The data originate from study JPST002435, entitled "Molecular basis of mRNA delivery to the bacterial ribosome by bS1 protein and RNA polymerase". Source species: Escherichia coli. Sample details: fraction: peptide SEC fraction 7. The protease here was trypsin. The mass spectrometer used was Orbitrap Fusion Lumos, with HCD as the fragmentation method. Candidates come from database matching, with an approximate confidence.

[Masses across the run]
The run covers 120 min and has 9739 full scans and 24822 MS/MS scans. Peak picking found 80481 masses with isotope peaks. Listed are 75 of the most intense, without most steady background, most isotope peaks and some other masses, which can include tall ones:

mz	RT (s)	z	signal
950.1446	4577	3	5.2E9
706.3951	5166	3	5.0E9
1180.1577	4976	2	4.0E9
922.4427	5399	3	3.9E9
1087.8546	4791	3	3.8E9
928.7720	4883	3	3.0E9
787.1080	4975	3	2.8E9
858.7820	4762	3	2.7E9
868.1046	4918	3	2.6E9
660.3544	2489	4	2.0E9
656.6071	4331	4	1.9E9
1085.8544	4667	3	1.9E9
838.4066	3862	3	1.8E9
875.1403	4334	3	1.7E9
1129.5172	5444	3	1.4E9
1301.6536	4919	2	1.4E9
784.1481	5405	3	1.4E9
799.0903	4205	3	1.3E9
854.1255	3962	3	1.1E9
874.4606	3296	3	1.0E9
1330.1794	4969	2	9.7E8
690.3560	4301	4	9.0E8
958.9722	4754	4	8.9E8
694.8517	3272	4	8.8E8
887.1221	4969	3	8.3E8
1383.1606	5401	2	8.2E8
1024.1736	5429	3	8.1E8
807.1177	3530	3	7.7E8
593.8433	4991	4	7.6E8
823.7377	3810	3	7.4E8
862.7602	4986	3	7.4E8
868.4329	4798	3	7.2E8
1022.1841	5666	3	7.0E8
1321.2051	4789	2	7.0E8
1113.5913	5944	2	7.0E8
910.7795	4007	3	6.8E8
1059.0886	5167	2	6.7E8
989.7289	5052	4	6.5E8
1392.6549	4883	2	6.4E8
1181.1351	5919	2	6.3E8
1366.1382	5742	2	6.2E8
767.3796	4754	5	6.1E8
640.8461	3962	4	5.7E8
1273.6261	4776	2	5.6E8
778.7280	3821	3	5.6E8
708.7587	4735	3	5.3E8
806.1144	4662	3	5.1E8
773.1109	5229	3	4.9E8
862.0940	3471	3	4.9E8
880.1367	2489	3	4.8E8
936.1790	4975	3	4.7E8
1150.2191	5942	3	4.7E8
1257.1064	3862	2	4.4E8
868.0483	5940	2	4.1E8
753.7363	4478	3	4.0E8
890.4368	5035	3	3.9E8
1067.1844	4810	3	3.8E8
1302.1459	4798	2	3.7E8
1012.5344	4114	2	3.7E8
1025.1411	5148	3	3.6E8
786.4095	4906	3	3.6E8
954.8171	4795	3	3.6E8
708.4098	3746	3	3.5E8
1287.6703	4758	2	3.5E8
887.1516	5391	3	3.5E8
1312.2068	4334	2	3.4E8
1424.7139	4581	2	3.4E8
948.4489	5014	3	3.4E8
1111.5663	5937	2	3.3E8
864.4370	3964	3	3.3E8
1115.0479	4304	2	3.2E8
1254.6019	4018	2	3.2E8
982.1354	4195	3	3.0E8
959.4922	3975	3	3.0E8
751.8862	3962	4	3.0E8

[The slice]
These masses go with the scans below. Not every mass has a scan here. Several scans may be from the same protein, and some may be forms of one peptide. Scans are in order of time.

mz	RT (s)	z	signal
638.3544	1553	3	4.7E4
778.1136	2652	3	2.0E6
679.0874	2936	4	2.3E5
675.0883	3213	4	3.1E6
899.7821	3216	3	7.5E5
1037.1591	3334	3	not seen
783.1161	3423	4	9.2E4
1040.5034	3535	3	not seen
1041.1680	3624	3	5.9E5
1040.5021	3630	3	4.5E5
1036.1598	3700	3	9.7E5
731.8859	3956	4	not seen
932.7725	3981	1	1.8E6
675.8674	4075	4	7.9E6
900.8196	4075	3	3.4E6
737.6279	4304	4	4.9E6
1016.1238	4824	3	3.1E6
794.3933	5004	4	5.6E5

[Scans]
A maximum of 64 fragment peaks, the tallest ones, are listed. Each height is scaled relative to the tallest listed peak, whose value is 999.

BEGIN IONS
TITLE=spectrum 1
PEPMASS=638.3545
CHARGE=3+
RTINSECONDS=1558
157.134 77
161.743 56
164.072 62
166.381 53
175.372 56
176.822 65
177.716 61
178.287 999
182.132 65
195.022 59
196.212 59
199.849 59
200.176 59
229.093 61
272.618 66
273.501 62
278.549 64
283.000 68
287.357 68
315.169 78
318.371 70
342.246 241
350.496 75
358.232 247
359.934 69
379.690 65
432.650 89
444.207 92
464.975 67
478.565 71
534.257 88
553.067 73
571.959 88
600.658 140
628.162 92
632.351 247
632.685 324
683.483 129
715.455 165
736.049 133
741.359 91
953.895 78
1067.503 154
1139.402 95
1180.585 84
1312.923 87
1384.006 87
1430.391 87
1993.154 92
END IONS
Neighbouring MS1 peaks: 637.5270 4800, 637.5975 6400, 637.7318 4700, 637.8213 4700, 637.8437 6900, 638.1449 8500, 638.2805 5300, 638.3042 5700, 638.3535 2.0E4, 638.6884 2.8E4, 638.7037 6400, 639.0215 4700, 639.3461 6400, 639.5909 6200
Identified fragments: no ion series assigned
Possible identities: not identified

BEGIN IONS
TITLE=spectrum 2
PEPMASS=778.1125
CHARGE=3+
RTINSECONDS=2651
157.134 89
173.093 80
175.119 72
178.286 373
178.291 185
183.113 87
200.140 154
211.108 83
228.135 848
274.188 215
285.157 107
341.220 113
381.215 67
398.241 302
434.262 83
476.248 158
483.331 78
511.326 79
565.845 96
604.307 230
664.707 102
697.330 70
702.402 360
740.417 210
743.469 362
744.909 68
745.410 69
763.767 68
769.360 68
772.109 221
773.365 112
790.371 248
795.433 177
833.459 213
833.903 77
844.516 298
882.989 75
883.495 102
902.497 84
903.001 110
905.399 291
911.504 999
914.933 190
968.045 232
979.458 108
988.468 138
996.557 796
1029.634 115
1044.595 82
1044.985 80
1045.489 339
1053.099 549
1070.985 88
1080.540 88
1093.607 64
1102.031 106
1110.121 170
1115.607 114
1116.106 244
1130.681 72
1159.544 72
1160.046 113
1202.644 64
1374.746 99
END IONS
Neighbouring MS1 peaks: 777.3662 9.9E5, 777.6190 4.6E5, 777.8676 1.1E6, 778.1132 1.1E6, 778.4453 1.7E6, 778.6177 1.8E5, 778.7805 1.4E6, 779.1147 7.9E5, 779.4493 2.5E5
Identified fragments: 200.140 a2; 211.108 b2-NH3; 228.135 b2; 285.157 internal NLG; 341.220 b3; 381.215 b4-NH3; 398.241 b4; 434.262 y4; 483.331 a5; 511.326 b5; 565.845 y11++; 664.707 y19+++; 702.402 y20+++; 740.417 y21+++; 743.469 y7; 744.909 b14++; 745.410 b14++ 13C; 772.109 prec-H2O+++; 795.433 b15++; 833.459 y15++; 844.516 y8; 882.989 y16++; 883.495 y16++ 13C; 902.497 y17-H2O++; 903.001 y17-H2O++ 13C; 911.504 y17++; 968.045 y18++; 996.557 y19++; 1029.634 y10; 1044.595 y20-NH3++; 1053.099 y20++; 1093.607 b21++; 1110.121 y21++; 1130.681 y11; 1202.644 b11; 1374.746 y13
Possible identities:
1) INLGIGVYKDETGKTPVLTSVK - 99%
Source protein: Aspartate aminotransferase (aspC, P00509)
Apparently also in the isolation window: ATVDKPC(cam)PVNMTNHVYFNLDGEQSDVR (4+, m/z 777.37): 173.093 b2; 175.119 y1; 274.188 y2; 476.248 y4; 604.307 y5; 790.371 y7; 905.399 y8

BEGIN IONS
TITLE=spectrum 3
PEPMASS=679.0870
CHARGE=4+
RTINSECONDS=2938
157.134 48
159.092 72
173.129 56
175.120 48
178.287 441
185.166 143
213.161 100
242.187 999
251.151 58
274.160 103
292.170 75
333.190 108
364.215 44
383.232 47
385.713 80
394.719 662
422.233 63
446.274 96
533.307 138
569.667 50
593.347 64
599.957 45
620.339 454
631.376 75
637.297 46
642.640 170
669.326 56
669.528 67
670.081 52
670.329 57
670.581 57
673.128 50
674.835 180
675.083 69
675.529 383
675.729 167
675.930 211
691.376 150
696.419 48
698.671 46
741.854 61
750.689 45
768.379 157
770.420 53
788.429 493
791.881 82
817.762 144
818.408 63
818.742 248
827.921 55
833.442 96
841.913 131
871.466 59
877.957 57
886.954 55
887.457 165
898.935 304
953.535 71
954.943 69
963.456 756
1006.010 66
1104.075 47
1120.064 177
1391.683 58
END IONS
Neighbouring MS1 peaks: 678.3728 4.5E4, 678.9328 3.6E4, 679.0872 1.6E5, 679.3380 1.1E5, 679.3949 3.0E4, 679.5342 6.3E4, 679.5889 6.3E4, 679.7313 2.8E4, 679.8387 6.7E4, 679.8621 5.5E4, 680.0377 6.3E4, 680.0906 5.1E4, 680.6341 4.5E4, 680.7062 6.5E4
Identified fragments: 175.120 y1; 251.151 b2; 333.190 y3; 385.713 y8-H2O++; 394.719 y8++; 446.274 y4; 533.307 y5; 620.339 y6; 642.640 b18+++; 674.835 prec-NH3++++; 675.083 prec-NH3++++ 13C; 691.376 y7; 698.671 b20+++; 768.379 b15++; 770.420 y8-H2O; 788.429 y8; 841.913 b16++; 898.935 b17++; 954.943 b18-NH3++; 963.456 b18++
Possible identities:
1) IHLFM(ox)GGVGNDGHIAFNEPASSLASR - 90%
Source protein: Glucosamine-6-phosphate deaminase (nagB, P0A760)

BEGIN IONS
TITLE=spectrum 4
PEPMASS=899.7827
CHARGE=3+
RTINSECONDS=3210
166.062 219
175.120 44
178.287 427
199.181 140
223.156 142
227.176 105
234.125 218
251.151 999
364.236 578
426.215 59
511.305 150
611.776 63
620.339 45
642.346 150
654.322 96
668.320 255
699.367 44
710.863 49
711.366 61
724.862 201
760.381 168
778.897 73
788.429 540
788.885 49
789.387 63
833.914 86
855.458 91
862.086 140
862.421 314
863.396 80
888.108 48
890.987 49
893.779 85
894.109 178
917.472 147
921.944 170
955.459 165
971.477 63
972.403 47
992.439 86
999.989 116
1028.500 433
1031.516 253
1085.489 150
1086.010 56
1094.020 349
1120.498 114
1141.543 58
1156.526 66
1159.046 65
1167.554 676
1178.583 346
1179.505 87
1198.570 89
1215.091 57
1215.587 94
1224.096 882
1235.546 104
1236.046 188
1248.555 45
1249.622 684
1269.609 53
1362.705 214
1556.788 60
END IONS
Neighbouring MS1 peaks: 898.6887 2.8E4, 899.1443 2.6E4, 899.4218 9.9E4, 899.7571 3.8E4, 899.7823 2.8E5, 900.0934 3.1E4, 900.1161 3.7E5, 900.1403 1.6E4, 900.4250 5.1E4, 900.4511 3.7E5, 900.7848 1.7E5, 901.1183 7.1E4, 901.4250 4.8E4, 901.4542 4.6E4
Relative to scan 3, the neutral mass is about 15.99 Da lighter. Recurring here: that scan's b2, y1, y6 and y8. Shifted by that mass, divided by the ion's charge: that scan's b15++ to 760.381, b16++ to 833.914, b18++ to 955.459.
Identified fragments: 175.120 y1; 223.156 a2; 251.151 b2; 364.236 b3; 511.305 b4; 620.339 y6; 642.346 b5; 668.320 b13++; 699.367 b6; 724.862 b14++; 760.381 b15++; 778.897 y15++; 788.429 y8; 833.914 b16++; 855.458 b8; 862.086 y25+++; 862.421 y25+++ 13C; 893.779 prec-H2O+++; 894.109 prec-NH3+++; 917.472 y9; 921.944 y18++; 955.459 b18++; 971.477 y19++; 999.989 y20++; 1028.500 y21++; 1031.516 y10; 1094.020 y22++; 1141.543 b11; 1159.046 y23-NH3++; 1167.554 y23++; 1178.583 y11; 1198.570 b12; 1215.091 y24-H2O++; 1215.587 y24-NH3++; 1224.096 y24++; 1249.622 y12; 1362.705 y13; 1556.788 y15
Possible identities:
1) IHLFMGGVGNDGHIAFNEPASSLASR - 99%
Source protein: Glucosamine-6-phosphate deaminase (nagB, P0A760)

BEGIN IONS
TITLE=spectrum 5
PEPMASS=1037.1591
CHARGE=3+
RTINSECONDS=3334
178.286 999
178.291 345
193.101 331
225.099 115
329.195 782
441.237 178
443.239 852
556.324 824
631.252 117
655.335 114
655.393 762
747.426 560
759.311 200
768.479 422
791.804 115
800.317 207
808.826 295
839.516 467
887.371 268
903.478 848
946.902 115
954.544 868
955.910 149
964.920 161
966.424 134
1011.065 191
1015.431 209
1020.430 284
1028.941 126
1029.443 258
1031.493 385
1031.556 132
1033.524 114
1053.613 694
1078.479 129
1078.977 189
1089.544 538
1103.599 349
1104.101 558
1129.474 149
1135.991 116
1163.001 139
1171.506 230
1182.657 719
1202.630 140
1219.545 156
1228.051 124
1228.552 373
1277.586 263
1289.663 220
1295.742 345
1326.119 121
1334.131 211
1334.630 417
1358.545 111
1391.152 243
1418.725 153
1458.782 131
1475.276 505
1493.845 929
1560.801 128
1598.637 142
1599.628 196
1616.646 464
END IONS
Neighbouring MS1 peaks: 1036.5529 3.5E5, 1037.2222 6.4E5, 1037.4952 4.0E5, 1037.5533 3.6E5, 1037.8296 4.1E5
Identified fragments: 225.099 b2; 329.195 y3; 441.237 internal PTLE; 443.239 y4; 556.324 y5; 631.252 b5; 655.335 internal PTLEVD; 655.393 y6; 747.426 y14++; 759.311 b6; 768.479 y7; 800.317 b14-NH3++; 808.826 b14++; 839.516 y8; 887.371 b7; 954.544 y9; 955.910 b17-NH3++; 1015.431 b8; 1020.430 b18-NH3++; 1028.941 b18++; 1029.443 b18++ 13C; 1031.493 prec-NH3+++; 1053.613 y10; 1078.479 b19++; 1078.977 b19++ 13C; 1129.474 b9; 1135.991 b20++; 1163.001 b21-NH3++; 1171.506 b21++; 1182.657 y11; 1219.545 b22-NH3++; 1228.051 b22++; 1277.586 b23++; 1295.742 y12; 1334.131 b24++; 1334.630 b24++ 13C; 1358.545 b11; 1391.152 b25++; 1493.845 y14; 1598.637 b14-H2O; 1599.628 b14-NH3; 1616.646 b14
Possible identities:
1) SHW(kyn)SEQQQNNDNGSPTLEVDALVLNPGR - 85%
2) another sequence or form - 15%
Source protein: Transcriptional regulatory protein CpxR (cpxR, P0AE89)

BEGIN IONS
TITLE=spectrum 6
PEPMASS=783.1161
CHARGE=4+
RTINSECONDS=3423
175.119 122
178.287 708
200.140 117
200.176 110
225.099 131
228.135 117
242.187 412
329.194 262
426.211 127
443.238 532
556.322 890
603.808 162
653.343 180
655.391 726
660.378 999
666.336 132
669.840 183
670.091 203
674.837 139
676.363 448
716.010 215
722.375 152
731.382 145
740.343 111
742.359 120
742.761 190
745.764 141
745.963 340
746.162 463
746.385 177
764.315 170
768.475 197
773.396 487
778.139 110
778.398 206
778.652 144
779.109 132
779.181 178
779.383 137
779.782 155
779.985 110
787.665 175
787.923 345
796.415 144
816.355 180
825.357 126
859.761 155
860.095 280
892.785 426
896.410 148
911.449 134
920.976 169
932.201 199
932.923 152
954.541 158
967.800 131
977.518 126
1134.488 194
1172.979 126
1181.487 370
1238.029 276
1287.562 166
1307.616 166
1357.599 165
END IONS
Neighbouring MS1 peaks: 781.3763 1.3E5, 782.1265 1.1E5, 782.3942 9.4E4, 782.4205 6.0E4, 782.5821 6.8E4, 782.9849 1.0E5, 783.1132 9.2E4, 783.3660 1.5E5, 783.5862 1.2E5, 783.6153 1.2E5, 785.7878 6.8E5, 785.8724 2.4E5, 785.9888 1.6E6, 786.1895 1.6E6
Identified fragments: 175.119 y1; 225.099 b2; 329.194 y3; 426.211 y4-NH3; 443.238 y4; 556.322 y5; 603.808 y11++; 655.391 y6; 768.475 y7; 954.541 y9; 1172.979 b21-NH3++; 1181.487 b21++; 1238.029 b22++; 1287.562 b23++; 1307.616 y24-H2O++
Possible identities:
1) SHWSEQQQNNDNGSPTLEVDALVLNPGR with an aluminium ion in place of three protons (+23.958 Da); the site is not settled - 40%
2) another sequence or form - 60%
Source protein: Transcriptional regulatory protein CpxR (cpxR, P0AE89), if the peptide is right

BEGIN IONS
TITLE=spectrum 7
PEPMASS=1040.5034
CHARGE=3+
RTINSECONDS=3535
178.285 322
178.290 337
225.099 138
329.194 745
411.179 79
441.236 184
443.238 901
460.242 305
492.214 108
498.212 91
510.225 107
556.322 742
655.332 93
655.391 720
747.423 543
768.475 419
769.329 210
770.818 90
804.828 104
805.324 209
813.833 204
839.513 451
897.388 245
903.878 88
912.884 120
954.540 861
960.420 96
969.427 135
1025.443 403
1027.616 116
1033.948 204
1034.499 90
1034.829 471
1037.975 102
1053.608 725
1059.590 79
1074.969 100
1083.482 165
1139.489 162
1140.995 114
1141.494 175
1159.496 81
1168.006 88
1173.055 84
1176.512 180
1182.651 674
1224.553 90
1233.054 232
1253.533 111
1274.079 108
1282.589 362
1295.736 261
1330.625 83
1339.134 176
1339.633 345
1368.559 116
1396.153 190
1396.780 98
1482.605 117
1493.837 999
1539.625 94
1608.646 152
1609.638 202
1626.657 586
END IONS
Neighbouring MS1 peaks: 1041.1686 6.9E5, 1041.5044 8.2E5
Relative to scan 5, this peptide measures about 10.03 Da heavier. Shared peaks include that scan's y7, y8, y9, y10, y11, y12, y14 and y14++. Shifted by that mass: that scan's b6 to 769.329, b7 to 897.388, b8 to 1025.443, b9 to 1139.489, b11 to 1368.559.
Identified fragments: 225.099 b2; 329.194 y3; 411.179 b3; 441.236 internal PTLE; 443.238 y4; 498.212 b4; 556.322 y5; 655.332 internal PTLEVD; 655.391 y6; 747.423 y14++; 768.475 y7; 769.329 b6; 804.828 b14-H2O++; 805.324 b14-NH3++; 813.833 b14++; 839.513 y8; 897.388 b7; 903.878 b16-H2O++; 912.884 b16++; 954.540 y9; 960.420 b17-H2O++; 969.427 b17++; 1025.443 b8; 1033.948 b18++; 1034.499 prec-H2O+++; 1034.829 prec-NH3+++; 1053.608 y10; 1074.969 b19-NH3++; 1083.482 b19++; 1139.489 b9; 1140.995 b20++; 1141.494 b20++ 13C; 1168.006 b21-NH3++; 1176.512 b21++; 1182.651 y11; 1224.553 b22-NH3++; 1233.054 b22++; 1253.533 b10; 1274.079 b23-NH3++; 1282.589 b23++; 1295.736 y12; 1330.625 b24-NH3++; 1339.134 b24++; 1339.633 b24++ 13C; 1368.559 b11; 1396.153 b25++; 1396.780 y13; 1482.605 b12; 1493.837 y14; 1539.625 b13; 1608.646 b14-H2O; 1609.638 b14-NH3; 1626.657 b14
Possible identities:
1) SHWSE(me)QQQNNDNGSPTLEVDALVLNPGR - 85%
2) another sequence or form - 15%
Source protein: Transcriptional regulatory protein CpxR (cpxR, P0AE89)

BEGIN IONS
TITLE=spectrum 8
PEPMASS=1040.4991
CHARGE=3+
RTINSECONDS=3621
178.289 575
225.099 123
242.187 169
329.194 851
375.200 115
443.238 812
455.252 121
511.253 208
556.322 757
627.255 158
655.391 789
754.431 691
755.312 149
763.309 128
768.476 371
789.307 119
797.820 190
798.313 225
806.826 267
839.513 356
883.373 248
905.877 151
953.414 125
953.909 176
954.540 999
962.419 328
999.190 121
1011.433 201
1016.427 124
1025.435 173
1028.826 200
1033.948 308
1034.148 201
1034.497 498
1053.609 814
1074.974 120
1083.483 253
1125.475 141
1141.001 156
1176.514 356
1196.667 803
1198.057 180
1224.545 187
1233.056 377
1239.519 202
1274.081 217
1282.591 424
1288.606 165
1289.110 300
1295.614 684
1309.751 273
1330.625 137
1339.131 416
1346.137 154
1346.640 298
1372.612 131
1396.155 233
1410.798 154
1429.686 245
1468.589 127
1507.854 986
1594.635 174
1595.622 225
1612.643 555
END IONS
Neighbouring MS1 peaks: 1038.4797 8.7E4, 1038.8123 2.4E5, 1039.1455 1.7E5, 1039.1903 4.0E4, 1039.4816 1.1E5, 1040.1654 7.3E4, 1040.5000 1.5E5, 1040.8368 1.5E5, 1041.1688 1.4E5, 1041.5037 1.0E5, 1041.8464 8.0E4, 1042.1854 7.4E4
The same precursor as scan 7. A modification may sit on another residue here, which would move the fragments between the two sites. The peaks in common include scan 7's y3, y4, y5, y6, y7, y8, y9 and y10.
Identified fragments: 225.099 b2; 329.194 y3; 443.238 y4; 455.252 internal PTLE(me); 556.322 y5; 627.255 b5; 655.391 y6; 754.431 y14++; 755.312 b6; 763.309 b13++; 768.476 y7; 797.820 b14-H2O++; 798.313 b14-NH3++; 806.826 b14++; 839.513 y8; 883.373 b7; 905.877 b16++; 953.414 b17-H2O++; 953.909 b17-NH3++; 954.540 y9; 962.419 b17++; 1011.433 b8; 1025.435 b18-NH3++; 1033.948 b18++; 1034.497 prec-H2O+++; 1053.609 y10; 1074.974 b19-NH3++; 1083.483 b19++; 1125.475 b9; 1141.001 b20++; 1176.514 b21++; 1196.667 y11; 1224.545 b22-NH3++; 1233.056 b22++; 1239.519 b10; 1274.081 b23-NH3++; 1282.591 b23++; 1309.751 y12; 1330.625 b24-NH3++; 1339.131 b24++; 1346.640 y25-NH3++; 1396.155 b25++; 1410.798 y13; 1468.589 b12; 1507.854 y14; 1594.635 b14-H2O; 1595.622 b14-NH3; 1612.643 b14
Possible identities:
1) SHWSEQQQNNDNGSPTLE(me)VDALVLNPGR - 90%
Source protein: Transcriptional regulatory protein CpxR (cpxR, P0AE89)

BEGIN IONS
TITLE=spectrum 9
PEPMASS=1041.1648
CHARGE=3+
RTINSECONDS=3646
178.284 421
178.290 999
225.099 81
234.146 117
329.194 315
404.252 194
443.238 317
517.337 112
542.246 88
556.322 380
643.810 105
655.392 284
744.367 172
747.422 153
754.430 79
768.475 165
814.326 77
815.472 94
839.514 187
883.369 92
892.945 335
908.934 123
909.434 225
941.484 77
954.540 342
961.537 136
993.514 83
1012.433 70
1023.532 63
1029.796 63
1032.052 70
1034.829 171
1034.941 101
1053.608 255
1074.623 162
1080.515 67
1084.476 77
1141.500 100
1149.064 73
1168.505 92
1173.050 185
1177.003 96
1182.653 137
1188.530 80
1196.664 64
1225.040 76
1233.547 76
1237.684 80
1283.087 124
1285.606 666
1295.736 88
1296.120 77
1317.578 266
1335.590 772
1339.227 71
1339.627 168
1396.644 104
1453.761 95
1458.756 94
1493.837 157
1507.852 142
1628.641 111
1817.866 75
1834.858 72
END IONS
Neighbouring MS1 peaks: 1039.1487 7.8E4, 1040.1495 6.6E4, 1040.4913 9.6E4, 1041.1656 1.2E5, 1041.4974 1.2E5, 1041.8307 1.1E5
Identified fragments: no ion series assigned
Possible identities: no confident match

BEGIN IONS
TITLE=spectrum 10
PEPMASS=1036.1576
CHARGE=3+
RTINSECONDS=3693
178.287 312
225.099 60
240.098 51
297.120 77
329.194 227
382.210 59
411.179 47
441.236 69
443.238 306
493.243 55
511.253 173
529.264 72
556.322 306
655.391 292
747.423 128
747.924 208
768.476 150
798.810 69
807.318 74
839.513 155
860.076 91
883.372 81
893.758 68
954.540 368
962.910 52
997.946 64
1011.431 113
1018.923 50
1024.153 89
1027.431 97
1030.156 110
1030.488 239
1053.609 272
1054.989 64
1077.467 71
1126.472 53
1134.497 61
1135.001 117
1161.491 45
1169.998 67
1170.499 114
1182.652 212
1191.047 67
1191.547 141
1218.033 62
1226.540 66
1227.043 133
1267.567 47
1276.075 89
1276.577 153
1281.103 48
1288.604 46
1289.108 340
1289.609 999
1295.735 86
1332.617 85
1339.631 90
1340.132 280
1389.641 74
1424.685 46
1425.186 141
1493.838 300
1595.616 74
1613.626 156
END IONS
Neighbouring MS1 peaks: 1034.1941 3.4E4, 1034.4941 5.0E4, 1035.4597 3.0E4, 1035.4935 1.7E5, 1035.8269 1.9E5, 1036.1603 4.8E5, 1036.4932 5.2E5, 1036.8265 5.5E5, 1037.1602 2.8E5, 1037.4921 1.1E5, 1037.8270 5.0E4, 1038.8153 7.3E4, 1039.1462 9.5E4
Compared with scan 5, the neutral mass is about 3.00 Da lighter. Recurring here: scan 5's y7, y8, y9, y10, y11, y12, y14 and y14++. Moved by the same mass, divided by the ion's charge: that scan's b14 to 1613.626, b14++ to 807.318, b18++ to 1027.431, b21++ to 1169.998, b22++ to 1226.540.
Identified fragments: 225.099 b2; 329.194 y3; 382.210 internal LNPG; 411.179 b3; 441.236 internal PTLE; 443.238 y4; 556.322 y5; 655.391 y6; 747.423 y14++; 747.924 y14++ 13C; 768.476 y7; 798.810 b14-NH3++; 807.318 b14++; 839.513 y8; 883.372 b7; 954.540 y9; 962.910 b17++; 1011.431 b8; 1018.923 b18-NH3++; 1027.431 b18++; 1030.156 prec-H2O+++; 1030.488 prec-NH3+++; 1053.609 y10; 1161.491 b21-NH3++; 1169.998 b21++; 1170.499 b21++ 13C; 1182.652 y11; 1218.033 b22-NH3++; 1226.540 b22++; 1227.043 b22++ 13C; 1267.567 b23-NH3++; 1276.075 b23++; 1276.577 b23++ 13C; 1295.735 y12; 1332.617 b24++; 1339.631 y25-H2O++; 1340.132 y25-NH3++; 1389.641 b25++; 1493.838 y14; 1595.616 b14-H2O; 1613.626 b14
Possible identities:
1) SHWSEQQQNNDN(deam)GSPTLEVDALVLNPGR - 55%
2) SHWSEQQQN(deam)NDNGSPTLEVDALVLNPGR - 35%
3) SHWSEQQQNN(deam)DNGSPTLEVDALVLNPGR - 10%
The doubt is over which residue is modified.
Source protein: Transcriptional regulatory protein CpxR (cpxR, P0AE89)

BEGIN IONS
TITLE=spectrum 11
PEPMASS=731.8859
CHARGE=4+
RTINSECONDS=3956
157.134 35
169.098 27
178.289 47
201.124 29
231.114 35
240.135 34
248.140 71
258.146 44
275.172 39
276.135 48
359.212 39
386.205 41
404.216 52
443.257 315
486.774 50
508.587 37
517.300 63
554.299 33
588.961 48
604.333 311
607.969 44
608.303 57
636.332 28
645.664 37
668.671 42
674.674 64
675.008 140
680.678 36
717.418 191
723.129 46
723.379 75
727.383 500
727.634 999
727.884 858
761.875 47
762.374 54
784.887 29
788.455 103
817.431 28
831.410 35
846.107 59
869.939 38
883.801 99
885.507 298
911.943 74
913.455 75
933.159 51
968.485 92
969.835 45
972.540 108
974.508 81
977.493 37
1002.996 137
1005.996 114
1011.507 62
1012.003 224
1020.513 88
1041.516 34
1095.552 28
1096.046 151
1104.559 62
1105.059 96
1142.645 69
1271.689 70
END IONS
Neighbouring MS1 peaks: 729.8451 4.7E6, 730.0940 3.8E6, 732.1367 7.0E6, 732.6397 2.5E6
Identified fragments: 169.098 internal PA; 201.124 internal LS; 248.140 a2; 258.146 y2-NH3; 275.172 y2; 276.135 b2; 359.212 y6++; 386.205 y3-H2O; 404.216 y3; 443.257 y8++; 486.774 y9++; 517.300 y4; 604.333 y5; 680.678 b18+++; 717.418 y6; 727.383 prec-H2O++++; 727.634 prec-NH3++++; 727.884 prec-NH3++++ 13C; 761.875 b13-H2O++; 762.374 b13-NH3++; 788.455 y7; 831.410 b7-H2O; 846.107 y23+++; 883.801 y24+++; 885.507 y8; 911.943 b16-NH3++; 968.485 b17-NH3++; 972.540 y9; 974.508 y18++; 1011.507 b18-H2O++; 1012.003 b18-NH3++; 1020.513 b18++; 1095.552 b20-H2O++; 1096.046 b20-NH3++; 1104.559 b20++; 1105.059 b20++ 13C; 1142.645 y11; 1271.689 y12
Possible identities:
1) QFLSLMEKPDVDHIEGLSPAISIEQK - 99%
Source protein: UvrABC system protein A (uvrA, Q8X5U9)

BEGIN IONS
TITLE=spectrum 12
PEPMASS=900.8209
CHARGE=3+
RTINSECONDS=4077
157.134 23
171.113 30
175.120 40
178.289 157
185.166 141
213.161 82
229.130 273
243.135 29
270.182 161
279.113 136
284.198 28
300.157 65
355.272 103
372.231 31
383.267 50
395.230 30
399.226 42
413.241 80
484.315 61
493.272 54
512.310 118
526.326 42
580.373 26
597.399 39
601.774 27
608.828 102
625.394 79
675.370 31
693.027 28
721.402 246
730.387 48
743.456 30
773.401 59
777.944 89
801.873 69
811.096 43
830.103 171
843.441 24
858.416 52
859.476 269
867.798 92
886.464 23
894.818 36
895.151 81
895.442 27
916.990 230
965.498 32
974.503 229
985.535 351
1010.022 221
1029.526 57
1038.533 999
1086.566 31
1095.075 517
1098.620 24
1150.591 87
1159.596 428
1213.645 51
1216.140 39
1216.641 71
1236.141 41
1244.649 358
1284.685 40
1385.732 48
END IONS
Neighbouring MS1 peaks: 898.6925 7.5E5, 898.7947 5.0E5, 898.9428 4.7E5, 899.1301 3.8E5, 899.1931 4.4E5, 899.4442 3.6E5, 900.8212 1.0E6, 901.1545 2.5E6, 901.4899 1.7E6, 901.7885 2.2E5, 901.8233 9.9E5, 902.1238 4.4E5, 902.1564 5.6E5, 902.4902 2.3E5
Identified fragments: 171.113 internal LG; 175.120 y1; 185.166 a2; 213.161 b2; 229.130 y2-NH3; 243.135 internal LE; 270.182 b3; 284.198 internal LGL; 300.157 internal GLE; 355.272 a4; 372.231 y6++; 383.267 b4; 413.241 internal LGLE; 484.315 a5; 512.310 b5; 597.399 a6; 608.828 y10++; 625.394 b6; 721.402 y12++; 743.456 y6; 777.944 y13++; 811.096 y21+++; 830.103 y22+++; 859.476 y14++; 867.798 y23+++; 894.818 prec-H2O+++; 895.151 prec-NH3+++; 916.990 y15++; 965.498 b10-H2O; 974.503 y16++; 1010.022 y17++; 1029.526 y18-H2O++; 1038.533 y18++; 1086.566 y19-NH3++; 1095.075 y19++; 1150.591 y20-H2O++; 1159.596 y20++; 1216.140 y21++; 1216.641 y10; 1236.141 y22-NH3++; 1244.649 y22++
Possible identities:
1) VLGLELGADDYLPKPFNDRELVAR - 99%
Source protein: Transcriptional regulatory protein CpxR (cpxR, P0AE89)

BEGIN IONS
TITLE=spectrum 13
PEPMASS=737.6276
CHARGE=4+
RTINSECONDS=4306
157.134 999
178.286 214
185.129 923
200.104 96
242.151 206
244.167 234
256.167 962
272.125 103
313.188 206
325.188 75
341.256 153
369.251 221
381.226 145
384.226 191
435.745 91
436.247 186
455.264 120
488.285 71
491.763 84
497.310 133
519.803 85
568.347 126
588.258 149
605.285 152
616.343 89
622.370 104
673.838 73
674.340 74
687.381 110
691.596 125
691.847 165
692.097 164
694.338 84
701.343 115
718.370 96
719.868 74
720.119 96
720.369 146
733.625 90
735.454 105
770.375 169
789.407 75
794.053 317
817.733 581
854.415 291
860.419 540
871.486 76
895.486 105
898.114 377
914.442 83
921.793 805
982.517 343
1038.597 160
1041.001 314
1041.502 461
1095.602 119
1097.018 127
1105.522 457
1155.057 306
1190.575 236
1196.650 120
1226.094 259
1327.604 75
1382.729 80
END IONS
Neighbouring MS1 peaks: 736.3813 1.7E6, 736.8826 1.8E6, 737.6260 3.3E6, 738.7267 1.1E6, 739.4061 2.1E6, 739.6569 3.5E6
Identified fragments: 157.134 a2; 185.129 b2; 200.104 internal QA; 242.151 internal LQ; 244.167 y2; 256.167 b3; 313.188 internal ALQ; 341.256 a4; 369.251 b4; 381.226 y3; 384.226 internal ALQA; 491.763 y8++; 497.310 b5; 568.347 b6; 622.370 y5; 673.838 y23++++; 691.596 y24++++; 691.847 y24++++ 13C; 692.097 y24++++ 13C2; 694.338 y17+++; 719.868 y25++++; 720.119 y25++++ 13C; 720.369 y25++++ 13C2; 735.454 y6; 770.375 y19+++; 794.053 y20+++; 817.733 y21+++; 860.419 y22+++; 895.486 y7; 898.114 y23+++; 921.793 y24+++; 982.517 y8; 1041.001 y17++; 1041.502 y17++ 13C; 1095.602 y9; 1097.018 y18-NH3++; 1105.522 y18++; 1155.057 y19++; 1190.575 y20++; 1196.650 y10; 1226.094 y21++; 1382.729 y11
Possible identities:
1) ALALQAAVEGC(cam)VNHMWTISC(cam)LQLHPK - 99%
Source protein: Glucosamine-6-phosphate deaminase (nagB, P0A760)

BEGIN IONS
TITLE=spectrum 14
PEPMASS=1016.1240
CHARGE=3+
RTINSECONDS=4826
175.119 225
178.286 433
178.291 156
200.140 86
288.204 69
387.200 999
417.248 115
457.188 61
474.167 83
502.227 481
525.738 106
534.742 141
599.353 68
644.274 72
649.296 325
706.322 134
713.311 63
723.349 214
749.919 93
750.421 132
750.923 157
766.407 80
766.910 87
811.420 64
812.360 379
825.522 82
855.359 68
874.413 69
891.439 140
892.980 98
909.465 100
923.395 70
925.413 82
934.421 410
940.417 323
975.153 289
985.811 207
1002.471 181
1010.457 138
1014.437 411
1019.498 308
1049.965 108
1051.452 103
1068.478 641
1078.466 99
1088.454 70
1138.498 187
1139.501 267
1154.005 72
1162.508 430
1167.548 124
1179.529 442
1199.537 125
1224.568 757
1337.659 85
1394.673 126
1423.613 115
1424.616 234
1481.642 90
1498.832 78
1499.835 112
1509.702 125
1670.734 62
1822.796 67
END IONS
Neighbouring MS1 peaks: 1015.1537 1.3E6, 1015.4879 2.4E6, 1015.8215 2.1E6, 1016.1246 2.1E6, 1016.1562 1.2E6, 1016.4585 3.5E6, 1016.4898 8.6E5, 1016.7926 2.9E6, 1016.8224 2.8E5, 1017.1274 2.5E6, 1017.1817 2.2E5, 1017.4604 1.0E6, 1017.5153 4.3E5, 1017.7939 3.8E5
Identified fragments: 175.119 y1; 387.200 y3; 457.188 internal PAGAC(cam); 474.167 internal PTC(cam)D; 502.227 y4; 525.738 y8-H2O++; 534.742 y8++; 644.274 internal PTC(cam)DGL; 649.296 y5; 706.322 b6-NH3; 723.349 b6; 812.360 y6; 874.413 b8-NH3; 891.439 b8; 923.395 y7-NH3; 925.413 y16-H2O++; 934.421 y16++; 940.417 y7; 1002.471 b10-NH3; 1010.457 prec-NH3+++; 1014.437 y17++; 1019.498 b10; 1051.452 y8-NH3; 1068.478 y8; 1078.466 y19++; 1154.005 y21-NH3++; 1162.508 y21++; 1167.548 y9; 1179.529 b11; 1224.568 y10; 1337.659 y11; 1394.673 y12; 1509.702 y13; 1822.796 b17
Possible identities:
1) LFSFNNPAGAC(cam)PTC(cam)DGLGVQQYFDPDR - 99%
Source protein: UvrABC system protein A (uvrA, Q8X5U9)

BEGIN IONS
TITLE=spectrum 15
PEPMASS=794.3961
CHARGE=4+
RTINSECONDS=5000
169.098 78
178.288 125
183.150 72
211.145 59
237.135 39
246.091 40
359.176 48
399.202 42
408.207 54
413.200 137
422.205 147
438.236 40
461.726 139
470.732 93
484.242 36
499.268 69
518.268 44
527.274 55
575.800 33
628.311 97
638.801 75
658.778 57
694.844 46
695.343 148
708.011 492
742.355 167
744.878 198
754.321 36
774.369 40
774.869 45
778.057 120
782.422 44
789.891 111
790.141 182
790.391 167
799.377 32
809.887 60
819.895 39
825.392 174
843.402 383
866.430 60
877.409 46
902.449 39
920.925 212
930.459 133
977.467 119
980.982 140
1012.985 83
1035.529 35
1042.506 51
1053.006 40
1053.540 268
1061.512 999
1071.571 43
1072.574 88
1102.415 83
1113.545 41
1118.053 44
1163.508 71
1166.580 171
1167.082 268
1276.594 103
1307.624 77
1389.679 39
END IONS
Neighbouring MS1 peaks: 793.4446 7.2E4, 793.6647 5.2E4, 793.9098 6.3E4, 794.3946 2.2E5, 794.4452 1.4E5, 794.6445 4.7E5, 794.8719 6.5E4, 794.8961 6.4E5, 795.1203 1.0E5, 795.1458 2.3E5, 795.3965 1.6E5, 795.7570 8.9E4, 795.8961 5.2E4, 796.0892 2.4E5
Identified fragments: 169.098 internal PA; 183.150 internal PL-CO; 211.145 internal PL; 237.135 b2; 413.200 b7-H2O++; 422.205 b7++; 461.726 b8-H2O++; 470.732 b8++; 484.242 internal PAISD; 499.268 b4; 518.268 b9-H2O++; 527.274 b9++; 575.800 b10++; 628.311 b5; 708.011 y19+++; 742.355 b6; 778.057 y21+++; 782.422 y6; 789.891 prec-H2O++++; 790.141 prec-NH3++++; 790.391 prec-NH3++++ 13C; 819.895 y14++; 825.392 b7-H2O; 843.402 b7; 877.409 y15++; 920.925 y16++; 977.467 y17++; 1012.985 y18++; 1035.529 b9-H2O; 1042.506 y8; 1053.006 y19-NH3++; 1053.540 b9; 1061.512 y19++; 1113.545 y9; 1118.053 y20++; 1166.580 y21++; 1167.082 y21++ 13C; 1307.624 y11
Possible identities:
1) HVYVENTPLPAISDMSIGHAMEFFNNLK - 99%
Source protein: UvrABC system protein A (uvrA, Q8X5U9)

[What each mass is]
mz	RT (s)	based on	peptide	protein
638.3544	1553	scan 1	unassigned	-
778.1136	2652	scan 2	INLGIGVYKDETGKTPVLTSVK	aspC
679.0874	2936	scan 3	IHLFM(ox)GGVGNDGHIAFNEPASSLASR	nagB
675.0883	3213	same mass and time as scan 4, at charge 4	IHLFMGGVGNDGHIAFNEPASSLASR	nagB
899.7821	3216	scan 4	IHLFMGGVGNDGHIAFNEPASSLASR	nagB
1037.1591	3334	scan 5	SHW(kyn)SEQQQNNDNGSPTLEVDALVLNPGR	cpxR
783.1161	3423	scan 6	SHWSEQQQNNDNGSPTLEVDALVLNPGR and an aluminium ion in place of three protons (+23.958 Da), position not fixed by the fragments (only a guess)	cpxR, if the peptide is right
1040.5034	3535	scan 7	SHWSE(me)QQQNNDNGSPTLEVDALVLNPGR	cpxR
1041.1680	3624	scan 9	unassigned	-
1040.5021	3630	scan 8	SHWSEQQQNNDNGSPTLE(me)VDALVLNPGR	cpxR
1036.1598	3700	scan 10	SHWSEQQQNNDN(deam)GSPTLEVDALVLNPGR (site uncertain)	cpxR
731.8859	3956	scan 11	QFLSLMEKPDVDHIEGLSPAISIEQK	uvrA
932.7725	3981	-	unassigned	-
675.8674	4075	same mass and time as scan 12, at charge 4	VLGLELGADDYLPKPFNDRELVAR	cpxR
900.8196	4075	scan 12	VLGLELGADDYLPKPFNDRELVAR	cpxR
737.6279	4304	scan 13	ALALQAAVEGC(cam)VNHMWTISC(cam)LQLHPK	nagB
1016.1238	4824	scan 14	LFSFNNPAGAC(cam)PTC(cam)DGLGVQQYFDPDR	uvrA
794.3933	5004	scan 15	HVYVENTPLPAISDMSIGHAMEFFNNLK	uvrA

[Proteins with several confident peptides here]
- Scans 3, 4 and 13: 2 peptides of Glucosamine-6-phosphate deaminase (nagB, P0A760). These scans cover residues 131-156 and 209-234 of its 266 residues.
- Scans 5, 7, 8, 10 and 12: 2 peptides of Transcriptional regulatory protein CpxR (cpxR, P0AE89). These scans cover residues 87-110 and 118-145 of its 232 residues. Scan 6 may belong here too.
- Scans 11, 14 and 15: 3 peptides of UvrABC system protein A (uvrA, Q8X5U9). These scans cover residues 63-88, 267-293 and 420-447 of its 940 residues.